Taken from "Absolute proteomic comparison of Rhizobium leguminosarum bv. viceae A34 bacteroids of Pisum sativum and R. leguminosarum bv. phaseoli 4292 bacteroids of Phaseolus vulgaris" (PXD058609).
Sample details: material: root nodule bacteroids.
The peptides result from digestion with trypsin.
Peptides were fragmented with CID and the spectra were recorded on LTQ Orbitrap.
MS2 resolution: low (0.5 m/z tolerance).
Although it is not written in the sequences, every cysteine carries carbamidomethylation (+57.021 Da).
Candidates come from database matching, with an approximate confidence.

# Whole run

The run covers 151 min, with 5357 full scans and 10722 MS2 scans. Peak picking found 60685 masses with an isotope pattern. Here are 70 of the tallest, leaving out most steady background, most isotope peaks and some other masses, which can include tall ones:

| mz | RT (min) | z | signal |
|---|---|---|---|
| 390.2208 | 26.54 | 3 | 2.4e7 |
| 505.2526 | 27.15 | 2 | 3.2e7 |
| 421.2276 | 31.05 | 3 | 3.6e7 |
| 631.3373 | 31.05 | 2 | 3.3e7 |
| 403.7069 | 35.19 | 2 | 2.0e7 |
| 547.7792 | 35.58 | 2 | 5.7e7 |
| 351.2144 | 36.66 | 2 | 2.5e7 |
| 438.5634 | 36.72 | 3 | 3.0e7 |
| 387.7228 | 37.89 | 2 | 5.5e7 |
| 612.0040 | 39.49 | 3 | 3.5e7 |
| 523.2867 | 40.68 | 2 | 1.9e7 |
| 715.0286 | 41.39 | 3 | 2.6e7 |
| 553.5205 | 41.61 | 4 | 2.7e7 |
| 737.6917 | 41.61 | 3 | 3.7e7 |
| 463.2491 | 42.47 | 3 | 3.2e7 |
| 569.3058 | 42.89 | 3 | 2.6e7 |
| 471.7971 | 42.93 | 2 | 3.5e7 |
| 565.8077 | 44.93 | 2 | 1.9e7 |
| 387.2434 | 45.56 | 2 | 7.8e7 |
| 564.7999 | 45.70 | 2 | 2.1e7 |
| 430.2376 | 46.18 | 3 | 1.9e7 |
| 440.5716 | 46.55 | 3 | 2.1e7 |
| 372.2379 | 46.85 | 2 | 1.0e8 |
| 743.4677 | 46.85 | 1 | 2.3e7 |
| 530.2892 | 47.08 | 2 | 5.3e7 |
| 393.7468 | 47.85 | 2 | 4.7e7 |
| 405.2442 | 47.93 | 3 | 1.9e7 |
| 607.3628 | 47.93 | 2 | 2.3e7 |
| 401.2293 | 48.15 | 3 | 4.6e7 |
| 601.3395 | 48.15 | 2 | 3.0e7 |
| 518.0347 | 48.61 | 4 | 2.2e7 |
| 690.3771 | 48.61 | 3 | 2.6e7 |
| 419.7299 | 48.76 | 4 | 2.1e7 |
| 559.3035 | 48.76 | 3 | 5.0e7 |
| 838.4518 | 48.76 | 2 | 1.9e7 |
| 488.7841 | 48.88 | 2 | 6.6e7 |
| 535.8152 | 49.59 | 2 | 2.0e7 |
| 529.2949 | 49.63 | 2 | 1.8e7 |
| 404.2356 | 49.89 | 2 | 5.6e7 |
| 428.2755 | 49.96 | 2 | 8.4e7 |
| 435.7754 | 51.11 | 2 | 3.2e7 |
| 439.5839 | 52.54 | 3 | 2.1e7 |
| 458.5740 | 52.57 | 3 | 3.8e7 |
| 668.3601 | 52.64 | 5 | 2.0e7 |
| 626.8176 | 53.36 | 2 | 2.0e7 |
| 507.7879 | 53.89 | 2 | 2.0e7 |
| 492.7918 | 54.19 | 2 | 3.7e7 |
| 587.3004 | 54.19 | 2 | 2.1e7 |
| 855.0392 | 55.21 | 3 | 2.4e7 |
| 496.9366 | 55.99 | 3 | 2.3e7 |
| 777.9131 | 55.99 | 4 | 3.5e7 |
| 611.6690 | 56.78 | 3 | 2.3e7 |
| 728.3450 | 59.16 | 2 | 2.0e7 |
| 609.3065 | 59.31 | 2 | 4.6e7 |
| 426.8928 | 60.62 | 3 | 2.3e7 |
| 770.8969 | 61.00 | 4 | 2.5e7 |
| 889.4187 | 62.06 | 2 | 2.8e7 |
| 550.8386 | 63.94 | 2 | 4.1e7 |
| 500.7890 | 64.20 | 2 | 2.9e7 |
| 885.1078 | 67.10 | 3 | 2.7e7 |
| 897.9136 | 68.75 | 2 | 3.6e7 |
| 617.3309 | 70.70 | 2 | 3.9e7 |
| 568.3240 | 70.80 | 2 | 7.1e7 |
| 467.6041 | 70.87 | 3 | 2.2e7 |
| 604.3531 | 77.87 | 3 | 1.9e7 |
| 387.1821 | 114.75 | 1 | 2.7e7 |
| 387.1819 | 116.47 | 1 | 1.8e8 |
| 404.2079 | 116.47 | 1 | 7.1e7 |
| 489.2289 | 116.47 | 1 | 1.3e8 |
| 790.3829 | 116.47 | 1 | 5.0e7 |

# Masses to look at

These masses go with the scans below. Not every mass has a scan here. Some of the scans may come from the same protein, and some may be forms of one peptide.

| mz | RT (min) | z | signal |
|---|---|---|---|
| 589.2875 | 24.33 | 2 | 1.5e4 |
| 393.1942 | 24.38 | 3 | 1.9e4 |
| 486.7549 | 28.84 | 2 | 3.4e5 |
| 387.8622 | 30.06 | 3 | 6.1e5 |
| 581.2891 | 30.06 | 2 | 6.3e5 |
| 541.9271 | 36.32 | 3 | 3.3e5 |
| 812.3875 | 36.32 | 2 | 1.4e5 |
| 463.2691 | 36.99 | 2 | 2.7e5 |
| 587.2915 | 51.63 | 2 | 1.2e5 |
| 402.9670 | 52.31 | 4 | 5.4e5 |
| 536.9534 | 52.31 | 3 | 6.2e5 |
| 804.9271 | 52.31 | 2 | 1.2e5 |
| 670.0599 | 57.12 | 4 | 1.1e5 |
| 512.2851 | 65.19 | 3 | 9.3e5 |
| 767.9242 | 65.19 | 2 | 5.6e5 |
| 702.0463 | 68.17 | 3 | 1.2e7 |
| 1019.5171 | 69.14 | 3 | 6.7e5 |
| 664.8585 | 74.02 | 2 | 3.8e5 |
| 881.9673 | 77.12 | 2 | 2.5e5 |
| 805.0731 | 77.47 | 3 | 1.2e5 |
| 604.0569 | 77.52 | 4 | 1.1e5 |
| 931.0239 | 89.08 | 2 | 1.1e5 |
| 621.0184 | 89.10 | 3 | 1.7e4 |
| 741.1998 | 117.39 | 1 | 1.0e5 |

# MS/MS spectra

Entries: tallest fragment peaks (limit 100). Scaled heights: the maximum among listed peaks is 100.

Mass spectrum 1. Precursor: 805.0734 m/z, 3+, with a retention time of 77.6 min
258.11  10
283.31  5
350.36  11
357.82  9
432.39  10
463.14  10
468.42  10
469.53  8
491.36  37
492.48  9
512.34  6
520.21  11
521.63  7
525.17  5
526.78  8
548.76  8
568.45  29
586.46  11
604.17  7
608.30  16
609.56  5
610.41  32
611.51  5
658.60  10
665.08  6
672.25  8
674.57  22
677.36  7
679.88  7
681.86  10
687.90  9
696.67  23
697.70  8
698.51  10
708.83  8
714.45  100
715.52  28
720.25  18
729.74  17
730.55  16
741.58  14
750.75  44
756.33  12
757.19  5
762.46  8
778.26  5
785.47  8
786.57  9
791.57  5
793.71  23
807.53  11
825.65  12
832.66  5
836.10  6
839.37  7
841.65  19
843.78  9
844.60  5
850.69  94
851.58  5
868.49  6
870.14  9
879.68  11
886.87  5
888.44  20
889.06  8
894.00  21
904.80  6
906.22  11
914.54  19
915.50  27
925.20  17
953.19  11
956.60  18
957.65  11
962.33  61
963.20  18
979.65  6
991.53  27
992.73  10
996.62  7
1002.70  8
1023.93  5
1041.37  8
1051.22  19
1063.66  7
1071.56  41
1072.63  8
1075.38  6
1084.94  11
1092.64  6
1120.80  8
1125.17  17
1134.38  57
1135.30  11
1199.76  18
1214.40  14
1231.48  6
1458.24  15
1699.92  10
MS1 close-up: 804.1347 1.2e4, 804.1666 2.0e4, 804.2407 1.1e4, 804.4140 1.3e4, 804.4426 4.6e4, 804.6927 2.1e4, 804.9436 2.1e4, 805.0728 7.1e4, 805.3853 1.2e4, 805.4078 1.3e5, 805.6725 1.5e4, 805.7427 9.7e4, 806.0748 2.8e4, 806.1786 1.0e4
Sequence: [Gln->pyro-Glu]-QIEHFFEHYKDLEPGKWVK (almost certain, 99%)
From: Inorganic pyrophosphatase (ppa, A0A2L1D4G6)
Fragment ions: y3 at 432.39, b4 at 491.36, b4 M+1 at 492.48, a5 at 610.41, b10++ at 672.25, y11++ at 681.86, y6 at 714.45, y6 M+1 at 715.52, b11++ at 729.74, y12-H2O++ at 741.58, y12++ at 750.75, b6 at 785.47, b13-H2O++ at 841.65, b13++ at 850.69, y14-H2O++ at 879.68, y14++ at 888.44, b7 at 914.54, y15-H2O++ at 953.19, y8 at 956.60, y8 M+1 at 957.65, y15++ at 962.33, b16++ at 991.53, y9 at 1071.56, y9 M+1 at 1072.63, b17++ at 1084.94, b18-H2O++ at 1125.17, b18++ at 1134.38, y10 at 1199.76, b9 at 1214.40, b13 at 1699.92

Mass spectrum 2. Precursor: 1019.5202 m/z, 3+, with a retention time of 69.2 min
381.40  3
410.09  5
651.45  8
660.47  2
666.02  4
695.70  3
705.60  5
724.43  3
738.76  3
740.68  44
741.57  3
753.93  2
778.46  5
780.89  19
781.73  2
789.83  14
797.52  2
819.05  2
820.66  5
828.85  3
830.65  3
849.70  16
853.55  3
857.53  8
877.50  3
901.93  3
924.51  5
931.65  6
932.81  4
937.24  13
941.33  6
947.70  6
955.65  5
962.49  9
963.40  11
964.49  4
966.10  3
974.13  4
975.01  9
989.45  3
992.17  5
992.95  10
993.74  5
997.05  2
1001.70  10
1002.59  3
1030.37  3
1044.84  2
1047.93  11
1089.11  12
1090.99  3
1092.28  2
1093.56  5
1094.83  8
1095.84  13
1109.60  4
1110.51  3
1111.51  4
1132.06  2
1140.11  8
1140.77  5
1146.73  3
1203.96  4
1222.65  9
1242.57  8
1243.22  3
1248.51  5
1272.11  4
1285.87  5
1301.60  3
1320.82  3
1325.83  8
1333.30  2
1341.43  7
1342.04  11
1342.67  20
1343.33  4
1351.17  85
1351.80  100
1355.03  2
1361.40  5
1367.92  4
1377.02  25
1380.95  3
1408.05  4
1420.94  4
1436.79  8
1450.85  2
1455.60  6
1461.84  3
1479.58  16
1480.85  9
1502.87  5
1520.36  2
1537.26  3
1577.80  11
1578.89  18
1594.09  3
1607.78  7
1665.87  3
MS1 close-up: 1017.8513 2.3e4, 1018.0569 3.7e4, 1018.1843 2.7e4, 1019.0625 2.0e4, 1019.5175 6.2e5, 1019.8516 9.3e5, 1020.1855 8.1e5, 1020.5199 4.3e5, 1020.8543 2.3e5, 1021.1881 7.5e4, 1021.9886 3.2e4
Sequence: NAGIPVVNVDRNAEGAPGDTFLATDSVASAK (almost certain, 99%)
From: Substrate-binding domain-containing protein (ELH90_14510, A0A6P0D8B4)
Fragment ions: b7 at 651.45, y15++ at 740.68, b15++ at 753.93, y8 at 778.46, b16-NH3++ or b16-H2O++ at 780.89, b16++ at 789.83, y9 at 849.70, b18-H2O++ at 857.53, y10 at 962.49, b21++ at 1047.93, b22-H2O++ at 1095.84, y11 at 1109.60, b23++ at 1140.11, y23++ at 1146.73, b13 at 1320.82, y13 at 1325.83, y27++ at 1351.17, b28++ at 1377.02, y15 at 1479.58, b16 at 1577.80, y17 at 1607.78

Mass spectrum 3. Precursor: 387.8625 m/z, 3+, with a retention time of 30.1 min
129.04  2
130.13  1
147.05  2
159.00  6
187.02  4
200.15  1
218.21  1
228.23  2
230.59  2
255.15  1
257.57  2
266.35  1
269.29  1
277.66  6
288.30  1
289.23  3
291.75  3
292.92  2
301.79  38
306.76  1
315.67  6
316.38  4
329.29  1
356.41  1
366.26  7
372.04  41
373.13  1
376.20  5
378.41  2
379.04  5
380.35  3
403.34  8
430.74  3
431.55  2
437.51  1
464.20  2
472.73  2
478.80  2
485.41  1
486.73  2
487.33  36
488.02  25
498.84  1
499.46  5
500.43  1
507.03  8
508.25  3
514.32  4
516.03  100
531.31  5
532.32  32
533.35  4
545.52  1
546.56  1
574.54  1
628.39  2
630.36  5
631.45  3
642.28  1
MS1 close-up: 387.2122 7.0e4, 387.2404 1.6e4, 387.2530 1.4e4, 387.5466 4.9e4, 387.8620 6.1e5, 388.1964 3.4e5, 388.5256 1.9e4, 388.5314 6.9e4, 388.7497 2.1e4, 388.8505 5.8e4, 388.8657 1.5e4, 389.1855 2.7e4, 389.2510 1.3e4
Sequence: MGRDAVENAAK (almost certain, 99%)
From: Substrate-binding domain-containing protein (ELH90_14510, A0A6P0D8B4)
Fragment ions: y3 at 289.23, b6++ at 315.67, b7++ at 380.35, y4 at 403.34, y9++ at 487.33, y10++ at 516.03, b5 at 531.31, y5 at 532.32, y5 M+1 at 533.35, b6 at 630.36

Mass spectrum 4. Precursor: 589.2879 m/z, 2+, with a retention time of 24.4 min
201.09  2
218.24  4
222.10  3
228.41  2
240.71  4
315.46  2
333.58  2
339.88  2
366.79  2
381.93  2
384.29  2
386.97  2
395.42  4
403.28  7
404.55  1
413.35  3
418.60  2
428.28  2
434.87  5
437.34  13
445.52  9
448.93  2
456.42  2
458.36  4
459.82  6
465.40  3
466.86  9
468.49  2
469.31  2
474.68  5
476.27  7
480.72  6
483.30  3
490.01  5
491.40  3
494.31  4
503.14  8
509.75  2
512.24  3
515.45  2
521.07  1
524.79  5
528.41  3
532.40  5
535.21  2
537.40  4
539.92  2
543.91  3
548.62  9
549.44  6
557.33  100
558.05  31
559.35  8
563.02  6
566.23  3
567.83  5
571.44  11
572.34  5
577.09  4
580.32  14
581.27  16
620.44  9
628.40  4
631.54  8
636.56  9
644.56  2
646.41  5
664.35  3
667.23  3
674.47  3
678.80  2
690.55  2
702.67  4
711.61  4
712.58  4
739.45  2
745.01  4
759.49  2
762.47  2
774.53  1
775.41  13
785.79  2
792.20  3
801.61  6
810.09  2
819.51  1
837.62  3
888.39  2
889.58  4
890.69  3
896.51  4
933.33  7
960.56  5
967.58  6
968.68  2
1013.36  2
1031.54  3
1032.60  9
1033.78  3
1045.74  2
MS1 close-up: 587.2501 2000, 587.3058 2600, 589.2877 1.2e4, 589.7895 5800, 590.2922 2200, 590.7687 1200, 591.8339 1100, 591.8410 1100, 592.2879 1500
Compared with scan 3, the neutral mass is about 16.00 Da heavier. Shared peaks include that scan's y4 and y5. Shifted by that mass: scan 3's b6 to 646.41.
Sequence: M[Oxidation]GRDAVENAAK (almost certain, 99%)
From: Substrate-binding domain-containing protein (ELH90_14510, A0A6P0D8B4)
Fragment ions: y2 at 218.24, y4 at 403.28, b8++ at 445.52, b4-H2O at 458.36, b4 at 476.27, y5 at 532.40, parent-H2O++ at 580.32, parent-NH3++ at 581.27, b6-H2O at 628.40, y6 at 631.54, b6 at 646.41, b7 at 775.41, b8 at 889.58, b8 M+1 at 890.69, b9 at 960.56, b10 at 1031.54

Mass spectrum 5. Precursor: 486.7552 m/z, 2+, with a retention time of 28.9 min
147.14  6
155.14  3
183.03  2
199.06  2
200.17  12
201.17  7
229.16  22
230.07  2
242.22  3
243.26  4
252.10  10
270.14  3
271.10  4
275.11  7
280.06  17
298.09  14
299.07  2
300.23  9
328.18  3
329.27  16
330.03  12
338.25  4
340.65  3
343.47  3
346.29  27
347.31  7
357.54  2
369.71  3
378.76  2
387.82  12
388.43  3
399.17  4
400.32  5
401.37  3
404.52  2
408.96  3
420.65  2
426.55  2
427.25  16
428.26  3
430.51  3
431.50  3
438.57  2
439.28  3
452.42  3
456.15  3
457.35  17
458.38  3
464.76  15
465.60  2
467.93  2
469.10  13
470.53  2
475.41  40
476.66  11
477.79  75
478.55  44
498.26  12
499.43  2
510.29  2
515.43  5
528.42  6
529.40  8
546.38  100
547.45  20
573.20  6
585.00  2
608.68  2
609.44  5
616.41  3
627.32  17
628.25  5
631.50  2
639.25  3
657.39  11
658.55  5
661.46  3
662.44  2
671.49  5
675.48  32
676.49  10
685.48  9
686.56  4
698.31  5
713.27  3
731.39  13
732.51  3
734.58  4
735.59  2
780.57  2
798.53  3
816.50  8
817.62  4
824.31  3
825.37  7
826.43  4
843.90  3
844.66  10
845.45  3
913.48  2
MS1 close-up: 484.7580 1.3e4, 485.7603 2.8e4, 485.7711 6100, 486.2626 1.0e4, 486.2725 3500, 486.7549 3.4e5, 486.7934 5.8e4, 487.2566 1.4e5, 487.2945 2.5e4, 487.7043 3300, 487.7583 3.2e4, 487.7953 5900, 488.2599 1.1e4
Sequence: [Gln->pyro-Glu]-QSVEAEAKK (almost certain, 99%)
From: Substrate-binding domain-containing protein (ELH90_14510, A0A6P0D8B4)
Fragment ions: y1 at 147.14, b2 at 199.06, y4-H2O++ at 229.16, a3 at 270.14, b3 at 298.09, y3-NH3 or y6-H2O++ at 329.27, y3 at 346.29, y7++ at 387.82, b4 at 427.25, b4 M+1 at 428.26, y4-H2O at 457.35, y4 at 475.41, parent-H2O++ at 477.79, b5 at 498.26, b5 M+1 at 499.43, y5-H2O at 528.42, y5-NH3 at 529.40, y5 at 546.38, y5 M+1 at 547.45, b6 at 627.32, b6 M+1 at 628.25, y6-H2O at 657.39, y6-H2O M+1 at 658.55, y6 at 675.48, y6 M+1 at 676.49, b7 at 698.31

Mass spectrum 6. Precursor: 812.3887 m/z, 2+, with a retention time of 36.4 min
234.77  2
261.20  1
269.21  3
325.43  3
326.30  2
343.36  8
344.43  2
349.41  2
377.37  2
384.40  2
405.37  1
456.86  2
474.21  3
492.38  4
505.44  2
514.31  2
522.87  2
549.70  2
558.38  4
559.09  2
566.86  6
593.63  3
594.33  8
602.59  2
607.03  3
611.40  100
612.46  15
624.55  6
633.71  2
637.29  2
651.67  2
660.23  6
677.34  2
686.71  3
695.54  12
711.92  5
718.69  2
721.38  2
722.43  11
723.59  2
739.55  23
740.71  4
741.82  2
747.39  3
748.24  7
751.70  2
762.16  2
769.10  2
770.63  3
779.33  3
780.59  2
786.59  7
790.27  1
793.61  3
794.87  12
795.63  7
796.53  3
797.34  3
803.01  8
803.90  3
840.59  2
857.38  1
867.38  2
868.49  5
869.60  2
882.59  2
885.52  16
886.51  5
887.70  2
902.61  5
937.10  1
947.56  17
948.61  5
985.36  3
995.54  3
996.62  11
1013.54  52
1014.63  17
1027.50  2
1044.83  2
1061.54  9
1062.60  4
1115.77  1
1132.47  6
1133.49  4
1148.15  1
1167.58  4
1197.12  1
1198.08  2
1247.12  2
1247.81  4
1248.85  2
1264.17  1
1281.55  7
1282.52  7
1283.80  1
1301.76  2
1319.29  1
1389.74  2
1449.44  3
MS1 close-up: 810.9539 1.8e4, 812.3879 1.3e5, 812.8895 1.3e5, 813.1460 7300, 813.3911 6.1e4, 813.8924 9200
Sequence: SFAADANHAQPGNPAR (almost certain, 99%)
From: Short-chain dehydrogenase/reductase (A4U53_14105, A0A179BYK0)
Fragment ions: y3 at 343.36, b5 at 492.38, y11++ at 566.86, y6-NH3 at 594.33, y6 at 611.40, y6 M+1 at 612.46, y12++ at 624.55, y14++ at 695.54, y7-H2O at 721.38, y7-NH3 at 722.43, y7-NH3 M+1 at 723.59, y7 at 739.55, y7 M+1 at 740.71, b8-NH3 at 797.34, b9-H2O at 867.38, b9-NH3 at 868.49, b9-NH3 M+1 at 869.60, b9 at 885.52, b9 M+1 at 886.51, y9 at 947.56, y9 M+1 at 948.61, b10-H2O at 995.54, b10-NH3 at 996.62, b10 at 1013.54, b10 M+1 at 1014.63, y10 at 1061.54, y10 M+1 at 1062.60, b12 at 1167.58, y12 at 1247.81, y12 M+1 at 1248.85, b13 at 1281.55, b13 M+1 at 1282.52

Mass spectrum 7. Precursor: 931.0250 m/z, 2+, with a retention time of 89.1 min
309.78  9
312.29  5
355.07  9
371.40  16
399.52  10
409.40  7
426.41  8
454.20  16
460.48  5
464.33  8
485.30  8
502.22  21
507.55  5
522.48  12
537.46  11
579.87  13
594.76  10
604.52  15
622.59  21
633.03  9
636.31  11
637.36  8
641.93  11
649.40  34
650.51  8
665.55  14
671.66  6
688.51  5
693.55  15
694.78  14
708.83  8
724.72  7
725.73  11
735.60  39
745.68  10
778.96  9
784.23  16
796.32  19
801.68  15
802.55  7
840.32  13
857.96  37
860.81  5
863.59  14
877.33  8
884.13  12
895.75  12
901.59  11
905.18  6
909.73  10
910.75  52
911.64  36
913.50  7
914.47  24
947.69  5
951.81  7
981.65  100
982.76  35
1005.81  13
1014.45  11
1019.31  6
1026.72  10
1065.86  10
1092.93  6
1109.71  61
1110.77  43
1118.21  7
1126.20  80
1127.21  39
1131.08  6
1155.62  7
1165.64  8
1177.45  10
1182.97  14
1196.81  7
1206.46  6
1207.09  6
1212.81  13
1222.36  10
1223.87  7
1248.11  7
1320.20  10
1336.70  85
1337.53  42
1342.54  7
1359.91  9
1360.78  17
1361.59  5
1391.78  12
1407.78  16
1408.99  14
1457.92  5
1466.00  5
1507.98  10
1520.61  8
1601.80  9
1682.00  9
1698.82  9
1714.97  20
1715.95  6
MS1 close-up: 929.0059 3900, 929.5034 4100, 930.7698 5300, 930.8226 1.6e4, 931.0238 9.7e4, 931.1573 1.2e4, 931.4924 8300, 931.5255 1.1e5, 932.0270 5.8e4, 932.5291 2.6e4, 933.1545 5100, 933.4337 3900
Sequence: LGLAVANLQANFFNQIK (almost certain, 99%)
From: Substrate-binding domain-containing protein (ELH90_14510, A0A6P0D8B4)
Fragment ions: b4 at 355.07, a5 at 426.41, b5 at 454.20, y4-NH3 at 485.30, y4 at 502.22, b6-H2O at 507.55, b7-NH3 at 622.59, y5 at 649.40, y5 M+1 at 650.51, y6 at 796.32, b9-NH3 at 863.59, y7 at 910.75, y7 M+1 at 911.64, b10 at 951.81, y8 at 981.65, y8 M+1 at 982.76, y9 at 1109.71, y9 M+1 at 1110.77, b12 at 1212.81, y11 at 1336.70, y11 M+1 at 1337.53, b13 at 1359.91, y12 at 1407.78, b15 at 1601.80, b16 at 1714.97, b16 M+1 at 1715.95

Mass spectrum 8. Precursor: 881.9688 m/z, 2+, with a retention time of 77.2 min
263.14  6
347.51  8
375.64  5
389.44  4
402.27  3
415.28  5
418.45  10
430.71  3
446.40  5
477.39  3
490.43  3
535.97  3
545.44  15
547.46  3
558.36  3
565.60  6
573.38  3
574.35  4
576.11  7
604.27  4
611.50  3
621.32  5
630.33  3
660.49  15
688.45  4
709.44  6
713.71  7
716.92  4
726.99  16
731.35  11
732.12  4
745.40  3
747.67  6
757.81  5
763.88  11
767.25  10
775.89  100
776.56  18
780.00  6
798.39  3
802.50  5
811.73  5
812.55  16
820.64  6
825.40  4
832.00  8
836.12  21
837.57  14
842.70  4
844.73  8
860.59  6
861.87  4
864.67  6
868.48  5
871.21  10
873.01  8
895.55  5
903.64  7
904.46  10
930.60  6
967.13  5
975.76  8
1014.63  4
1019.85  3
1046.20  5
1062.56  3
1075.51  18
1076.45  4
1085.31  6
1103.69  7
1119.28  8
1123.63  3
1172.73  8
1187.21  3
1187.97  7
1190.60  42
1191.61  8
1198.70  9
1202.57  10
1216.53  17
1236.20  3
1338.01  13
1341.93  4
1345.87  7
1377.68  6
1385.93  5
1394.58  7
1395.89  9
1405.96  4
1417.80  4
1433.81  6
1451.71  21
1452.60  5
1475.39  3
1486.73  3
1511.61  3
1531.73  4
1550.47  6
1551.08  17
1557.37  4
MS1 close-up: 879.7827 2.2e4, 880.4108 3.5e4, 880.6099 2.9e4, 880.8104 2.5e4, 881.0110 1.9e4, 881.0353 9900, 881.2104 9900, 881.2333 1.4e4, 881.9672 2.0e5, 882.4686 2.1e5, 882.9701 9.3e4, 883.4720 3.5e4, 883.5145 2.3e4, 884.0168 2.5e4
Sequence: IVVGGFDGDTAALEALSK (almost certain, 99%)
From: Substrate-binding domain-containing protein (ELH90_14510, A0A6P0D8B4)
Fragment ions: y3 at 347.51, y4 at 418.45, a6 at 545.44, y5 at 547.46, b6 at 573.38, y6 at 660.49, b7 at 688.45, y7 at 731.35, b8 at 745.40, y16++ at 775.89, y8 at 802.50, b9 at 860.59, parent-H2O++ at 873.01, y9 at 903.64, b11-H2O at 1014.63, y11 at 1075.51, y11 M+1 at 1076.45, b12 at 1103.69, y12-H2O at 1172.73, y12 at 1190.60, y12 M+1 at 1191.61, b13-H2O at 1198.70, b13 at 1216.53, b14 at 1345.87, y14-NH3 at 1377.68, y14 at 1394.58, y15-H2O at 1433.81, y15 at 1451.71, y15 M+1 at 1452.60

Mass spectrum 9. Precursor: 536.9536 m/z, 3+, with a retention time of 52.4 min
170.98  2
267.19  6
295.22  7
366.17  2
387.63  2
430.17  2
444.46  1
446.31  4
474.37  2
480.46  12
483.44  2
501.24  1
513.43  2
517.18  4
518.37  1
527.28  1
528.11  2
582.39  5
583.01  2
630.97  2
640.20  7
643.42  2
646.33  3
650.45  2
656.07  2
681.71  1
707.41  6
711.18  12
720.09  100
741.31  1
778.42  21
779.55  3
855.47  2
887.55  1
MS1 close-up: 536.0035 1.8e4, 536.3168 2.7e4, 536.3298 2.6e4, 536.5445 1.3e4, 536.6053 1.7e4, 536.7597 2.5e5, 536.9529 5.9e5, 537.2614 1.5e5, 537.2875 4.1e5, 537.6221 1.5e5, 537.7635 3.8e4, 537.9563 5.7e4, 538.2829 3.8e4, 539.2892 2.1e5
Sequence: AVCDYILKEAGGKGK (almost certain, 99%)
From: Substrate-binding domain-containing protein (ELH90_14510, A0A6P0D8B4)
Fragment ions: b2 at 170.98, y13+++ at 480.46, y14+++ at 513.43, y6 at 517.18, y6 M+1 at 518.37, y12++ at 640.20, y7 at 646.33, y13-H2O++ at 711.18, y13++ at 720.09, y9 at 887.55

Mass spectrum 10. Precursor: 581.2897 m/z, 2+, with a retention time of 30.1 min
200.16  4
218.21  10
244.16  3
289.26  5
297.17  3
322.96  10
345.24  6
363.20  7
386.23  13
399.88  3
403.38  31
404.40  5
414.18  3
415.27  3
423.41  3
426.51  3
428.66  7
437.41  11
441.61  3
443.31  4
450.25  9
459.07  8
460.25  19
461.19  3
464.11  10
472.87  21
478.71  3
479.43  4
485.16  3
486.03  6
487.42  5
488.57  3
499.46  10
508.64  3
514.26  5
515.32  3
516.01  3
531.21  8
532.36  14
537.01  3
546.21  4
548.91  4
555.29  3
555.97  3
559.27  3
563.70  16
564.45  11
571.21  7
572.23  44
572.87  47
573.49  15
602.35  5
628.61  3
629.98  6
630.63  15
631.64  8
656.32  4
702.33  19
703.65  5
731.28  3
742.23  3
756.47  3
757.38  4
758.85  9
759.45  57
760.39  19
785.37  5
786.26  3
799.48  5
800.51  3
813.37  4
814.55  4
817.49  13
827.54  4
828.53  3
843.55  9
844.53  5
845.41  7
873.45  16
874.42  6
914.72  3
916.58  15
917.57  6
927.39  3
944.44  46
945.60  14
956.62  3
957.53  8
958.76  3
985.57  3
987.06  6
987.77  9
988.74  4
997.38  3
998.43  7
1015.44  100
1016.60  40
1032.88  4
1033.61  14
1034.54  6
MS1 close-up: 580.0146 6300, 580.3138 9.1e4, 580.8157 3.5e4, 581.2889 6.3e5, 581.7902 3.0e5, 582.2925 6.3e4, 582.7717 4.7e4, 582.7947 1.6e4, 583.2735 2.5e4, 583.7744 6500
The same neutral mass as scan 3, at another charge and at about the same time. The peaks in common include that scan's b5, y3, y4 and y5.
Sequence: MGRDAVENAAK (almost certain, 99%)
From: Substrate-binding domain-containing protein (ELH90_14510, A0A6P0D8B4)
Fragment ions: y2-H2O at 200.16, y2 at 218.21, y3 at 289.26, b3 at 345.24, y4-NH3 at 386.23, y4 at 403.38, y4 M+1 at 404.40, b8++ at 437.41, b4-NH3 at 443.31, b4 at 460.25, b4 M+1 at 461.19, b9++ at 472.87, b5 at 531.21, y5 at 532.36, parent-H2O++ at 572.23, y7 at 702.33, b7 at 759.45, b7 M+1 at 760.39, y8-H2O at 799.48, y8 at 817.49, b8 at 873.45, b8 M+1 at 874.42, b9 at 944.44, b9 M+1 at 945.60, b10 at 1015.44, b10 M+1 at 1016.60

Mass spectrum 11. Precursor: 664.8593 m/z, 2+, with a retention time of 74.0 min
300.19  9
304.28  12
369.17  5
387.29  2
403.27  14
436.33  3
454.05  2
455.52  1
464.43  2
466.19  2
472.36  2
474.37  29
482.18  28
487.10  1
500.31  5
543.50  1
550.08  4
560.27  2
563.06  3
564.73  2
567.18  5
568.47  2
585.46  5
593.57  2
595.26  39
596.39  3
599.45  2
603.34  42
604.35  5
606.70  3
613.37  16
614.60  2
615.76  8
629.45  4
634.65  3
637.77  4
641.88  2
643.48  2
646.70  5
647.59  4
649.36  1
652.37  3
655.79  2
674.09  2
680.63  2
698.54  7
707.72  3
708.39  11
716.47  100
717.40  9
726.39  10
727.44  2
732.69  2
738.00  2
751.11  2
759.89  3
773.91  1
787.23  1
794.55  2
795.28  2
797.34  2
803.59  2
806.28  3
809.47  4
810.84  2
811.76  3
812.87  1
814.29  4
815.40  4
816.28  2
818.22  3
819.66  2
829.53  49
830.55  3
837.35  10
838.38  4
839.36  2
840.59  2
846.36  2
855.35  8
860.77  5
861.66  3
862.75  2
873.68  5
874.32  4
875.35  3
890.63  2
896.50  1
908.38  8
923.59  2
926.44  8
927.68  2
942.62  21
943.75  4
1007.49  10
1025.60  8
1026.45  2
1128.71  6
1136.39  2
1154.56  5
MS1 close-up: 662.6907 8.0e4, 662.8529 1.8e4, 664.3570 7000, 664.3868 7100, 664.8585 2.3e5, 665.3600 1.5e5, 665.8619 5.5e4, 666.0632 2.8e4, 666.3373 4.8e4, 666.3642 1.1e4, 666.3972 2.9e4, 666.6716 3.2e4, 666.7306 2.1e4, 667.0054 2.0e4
Sequence: EAGELILEAVER (almost certain, 99%)
From: Inorganic pyrophosphatase (ppa, A0A2L1D4G6)
Fragment ions: y2 at 304.28, b4-H2O at 369.17, b4 at 387.29, y3 at 403.27, y4 at 474.37, b5-H2O at 482.18, b5 at 500.31, b6-H2O at 595.26, b6-H2O M+1 at 596.39, y5 at 603.34, y5 M+1 at 604.35, b6 at 613.37, b7-H2O at 708.39, y6 at 716.47, y6 M+1 at 717.40, b7 at 726.39, b7 M+1 at 727.44, y7 at 829.53, y7 M+1 at 830.55, b8-H2O at 837.35, b8-H2O M+1 at 838.38, b8 at 855.35, b9 at 926.44, y8 at 942.62, y8 M+1 at 943.75, b10-H2O at 1007.49, b10 at 1025.60, b10 M+1 at 1026.45, y10 at 1128.71, b11 at 1154.56

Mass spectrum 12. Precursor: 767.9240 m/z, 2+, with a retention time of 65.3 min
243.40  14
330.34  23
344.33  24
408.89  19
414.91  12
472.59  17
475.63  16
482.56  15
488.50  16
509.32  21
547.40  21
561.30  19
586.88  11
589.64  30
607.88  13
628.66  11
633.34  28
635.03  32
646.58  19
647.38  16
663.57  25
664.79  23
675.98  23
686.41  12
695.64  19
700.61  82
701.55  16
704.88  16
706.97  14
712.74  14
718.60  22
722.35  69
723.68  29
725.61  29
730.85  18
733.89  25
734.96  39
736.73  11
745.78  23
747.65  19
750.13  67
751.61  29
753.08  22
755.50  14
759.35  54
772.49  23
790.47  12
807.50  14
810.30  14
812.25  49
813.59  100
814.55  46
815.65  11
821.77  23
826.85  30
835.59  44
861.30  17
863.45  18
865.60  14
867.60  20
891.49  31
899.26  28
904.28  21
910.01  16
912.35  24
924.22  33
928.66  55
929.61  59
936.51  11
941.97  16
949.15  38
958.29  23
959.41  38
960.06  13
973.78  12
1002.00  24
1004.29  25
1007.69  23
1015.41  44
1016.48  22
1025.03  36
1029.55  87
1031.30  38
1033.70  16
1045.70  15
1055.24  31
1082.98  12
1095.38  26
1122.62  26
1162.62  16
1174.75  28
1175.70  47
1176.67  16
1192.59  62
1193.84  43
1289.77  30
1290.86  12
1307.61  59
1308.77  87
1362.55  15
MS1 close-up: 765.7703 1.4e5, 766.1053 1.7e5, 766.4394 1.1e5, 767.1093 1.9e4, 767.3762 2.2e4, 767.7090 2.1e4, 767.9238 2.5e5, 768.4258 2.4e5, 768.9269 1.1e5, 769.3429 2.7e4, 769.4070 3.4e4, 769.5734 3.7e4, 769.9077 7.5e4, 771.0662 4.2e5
Sequence: VKDYTDLPEITLK (almost certain, 99%)
From: Inorganic pyrophosphatase (ppa, A0A2L1D4G6)
Fragment ions: y6 at 700.61, y6 M+1 at 701.55, y12++ at 718.60, b6 at 722.35, parent-H2O++ at 759.35, y7 at 813.59, y7 M+1 at 814.55, b7 at 835.59, y8 at 928.66, y9 at 1029.55, b10 or y10-H2O at 1174.75, y10 at 1192.59, y11 at 1307.61

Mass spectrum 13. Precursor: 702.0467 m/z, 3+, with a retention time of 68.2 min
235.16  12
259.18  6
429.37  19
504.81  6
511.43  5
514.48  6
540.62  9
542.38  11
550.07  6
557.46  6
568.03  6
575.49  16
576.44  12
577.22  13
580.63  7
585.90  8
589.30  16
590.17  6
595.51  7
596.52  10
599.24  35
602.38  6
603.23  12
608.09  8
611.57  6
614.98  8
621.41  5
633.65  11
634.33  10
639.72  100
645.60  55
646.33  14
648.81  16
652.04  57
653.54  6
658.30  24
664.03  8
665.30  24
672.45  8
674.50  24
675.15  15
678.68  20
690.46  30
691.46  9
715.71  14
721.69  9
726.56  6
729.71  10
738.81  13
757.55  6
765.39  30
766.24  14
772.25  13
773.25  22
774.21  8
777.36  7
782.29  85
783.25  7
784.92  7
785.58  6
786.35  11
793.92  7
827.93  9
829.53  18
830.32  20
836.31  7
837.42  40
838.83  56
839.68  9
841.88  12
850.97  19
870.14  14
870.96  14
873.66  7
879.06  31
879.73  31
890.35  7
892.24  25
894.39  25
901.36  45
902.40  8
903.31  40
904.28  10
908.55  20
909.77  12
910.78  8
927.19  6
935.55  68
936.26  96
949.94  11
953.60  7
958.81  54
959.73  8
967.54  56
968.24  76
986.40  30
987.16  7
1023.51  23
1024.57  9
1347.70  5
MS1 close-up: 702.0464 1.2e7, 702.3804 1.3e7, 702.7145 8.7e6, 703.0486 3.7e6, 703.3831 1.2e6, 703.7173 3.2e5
Sequence: unidentified

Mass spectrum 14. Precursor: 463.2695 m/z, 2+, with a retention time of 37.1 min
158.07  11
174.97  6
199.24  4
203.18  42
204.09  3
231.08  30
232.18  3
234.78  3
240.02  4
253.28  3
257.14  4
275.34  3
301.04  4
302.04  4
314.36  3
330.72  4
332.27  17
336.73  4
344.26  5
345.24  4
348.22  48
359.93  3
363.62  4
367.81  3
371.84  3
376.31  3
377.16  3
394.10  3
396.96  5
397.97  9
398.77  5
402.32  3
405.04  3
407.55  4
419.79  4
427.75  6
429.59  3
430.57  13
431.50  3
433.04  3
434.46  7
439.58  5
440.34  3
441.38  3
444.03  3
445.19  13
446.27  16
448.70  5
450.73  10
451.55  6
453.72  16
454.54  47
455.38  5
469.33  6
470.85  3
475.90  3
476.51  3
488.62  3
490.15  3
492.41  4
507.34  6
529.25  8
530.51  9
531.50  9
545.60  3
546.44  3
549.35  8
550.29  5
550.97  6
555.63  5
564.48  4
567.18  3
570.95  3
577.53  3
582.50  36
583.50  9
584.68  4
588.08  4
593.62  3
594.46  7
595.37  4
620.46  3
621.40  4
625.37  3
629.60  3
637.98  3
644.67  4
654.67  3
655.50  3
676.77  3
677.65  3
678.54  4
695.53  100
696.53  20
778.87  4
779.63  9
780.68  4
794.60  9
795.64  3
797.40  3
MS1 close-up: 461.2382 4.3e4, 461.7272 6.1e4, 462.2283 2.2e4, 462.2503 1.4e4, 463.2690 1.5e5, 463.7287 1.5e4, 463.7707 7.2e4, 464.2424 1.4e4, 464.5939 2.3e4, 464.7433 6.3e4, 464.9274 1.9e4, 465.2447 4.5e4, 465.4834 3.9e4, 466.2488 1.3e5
Sequence: MVIIHGQK (almost certain, 99%)
From: Substrate-binding domain-containing protein (ELH90_14510, A0A6P0D8B4)
Fragment ions: a2 at 203.18, b2 at 231.08, y2 at 275.34, y3 at 332.27, b3 at 344.26, y6++ at 348.22, y7++ at 397.97, parent-H2O++ at 454.54, y4 at 469.33, y5 at 582.50, y5 M+1 at 583.50, b5 at 594.46, y6-NH3 at 678.54, y6 at 695.53, y6 M+1 at 696.53, b7 at 779.63, b7 M+1 at 780.68, y7 at 794.60, y7 M+1 at 795.64

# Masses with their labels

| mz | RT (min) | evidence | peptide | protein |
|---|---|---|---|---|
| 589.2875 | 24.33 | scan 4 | M[Oxidation]GRDAVENAAK | Substrate-binding domain-containing protein (A0A6P0D8B4) |
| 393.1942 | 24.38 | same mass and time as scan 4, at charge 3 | M[Oxidation]GRDAVENAAK | Substrate-binding domain-containing protein (A0A6P0D8B4) |
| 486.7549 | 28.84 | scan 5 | [Gln->pyro-Glu]-QSVEAEAKK | Substrate-binding domain-containing protein (A0A6P0D8B4) |
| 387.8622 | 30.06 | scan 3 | MGRDAVENAAK | Substrate-binding domain-containing protein (A0A6P0D8B4) |
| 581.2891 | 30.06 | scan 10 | MGRDAVENAAK | Substrate-binding domain-containing protein (A0A6P0D8B4) |
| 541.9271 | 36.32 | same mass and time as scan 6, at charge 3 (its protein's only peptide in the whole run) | SFAADANHAQPGNPAR | Short-chain dehydrogenase/reductase (A0A179BYK0) (rests on one peptide) |
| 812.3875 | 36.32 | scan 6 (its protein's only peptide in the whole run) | SFAADANHAQPGNPAR | Short-chain dehydrogenase/reductase (A0A179BYK0) (rests on one peptide) |
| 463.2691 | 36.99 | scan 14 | MVIIHGQK | Substrate-binding domain-containing protein (A0A6P0D8B4) |
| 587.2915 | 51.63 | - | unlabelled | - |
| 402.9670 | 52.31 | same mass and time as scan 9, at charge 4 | AVCDYILKEAGGKGK | Substrate-binding domain-containing protein (A0A6P0D8B4) |
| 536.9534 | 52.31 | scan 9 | AVCDYILKEAGGKGK | Substrate-binding domain-containing protein (A0A6P0D8B4) |
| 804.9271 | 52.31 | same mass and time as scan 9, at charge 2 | AVCDYILKEAGGKGK | Substrate-binding domain-containing protein (A0A6P0D8B4) |
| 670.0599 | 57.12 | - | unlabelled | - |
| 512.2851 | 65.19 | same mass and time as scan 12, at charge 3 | VKDYTDLPEITLK | ppa |
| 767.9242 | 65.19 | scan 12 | VKDYTDLPEITLK | ppa |
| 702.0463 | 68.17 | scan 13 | unlabelled | - |
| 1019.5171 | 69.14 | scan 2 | NAGIPVVNVDRNAEGAPGDTFLATDSVASAK | Substrate-binding domain-containing protein (A0A6P0D8B4) |
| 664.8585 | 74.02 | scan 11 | EAGELILEAVER | ppa |
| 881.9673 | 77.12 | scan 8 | IVVGGFDGDTAALEALSK | Substrate-binding domain-containing protein (A0A6P0D8B4) |
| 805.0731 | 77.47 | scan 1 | [Gln->pyro-Glu]-QIEHFFEHYKDLEPGKWVK | ppa |
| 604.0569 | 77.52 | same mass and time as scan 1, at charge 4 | [Gln->pyro-Glu]-QIEHFFEHYKDLEPGKWVK | ppa |
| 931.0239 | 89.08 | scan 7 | LGLAVANLQANFFNQIK | Substrate-binding domain-containing protein (A0A6P0D8B4) |
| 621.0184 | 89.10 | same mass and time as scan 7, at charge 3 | LGLAVANLQANFFNQIK | Substrate-binding domain-containing protein (A0A6P0D8B4) |
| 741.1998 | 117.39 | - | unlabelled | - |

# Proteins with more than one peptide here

- Scans 1, 11 and 12: 3 peptides of Inorganic pyrophosphatase (ppa, A0A2L1D4G6). These scans cover residues 121-152 and 161-172 of its 177 residues.
- Scans 2, 3, 4, 5, 7, 8, 9, 10 and 14: 7 peptides of Substrate-binding domain-containing protein (ELH90_14510, A0A6P0D8B4). These scans cover residues 29-54, 105-158, 237-254 and 268-278 of its 309 residues.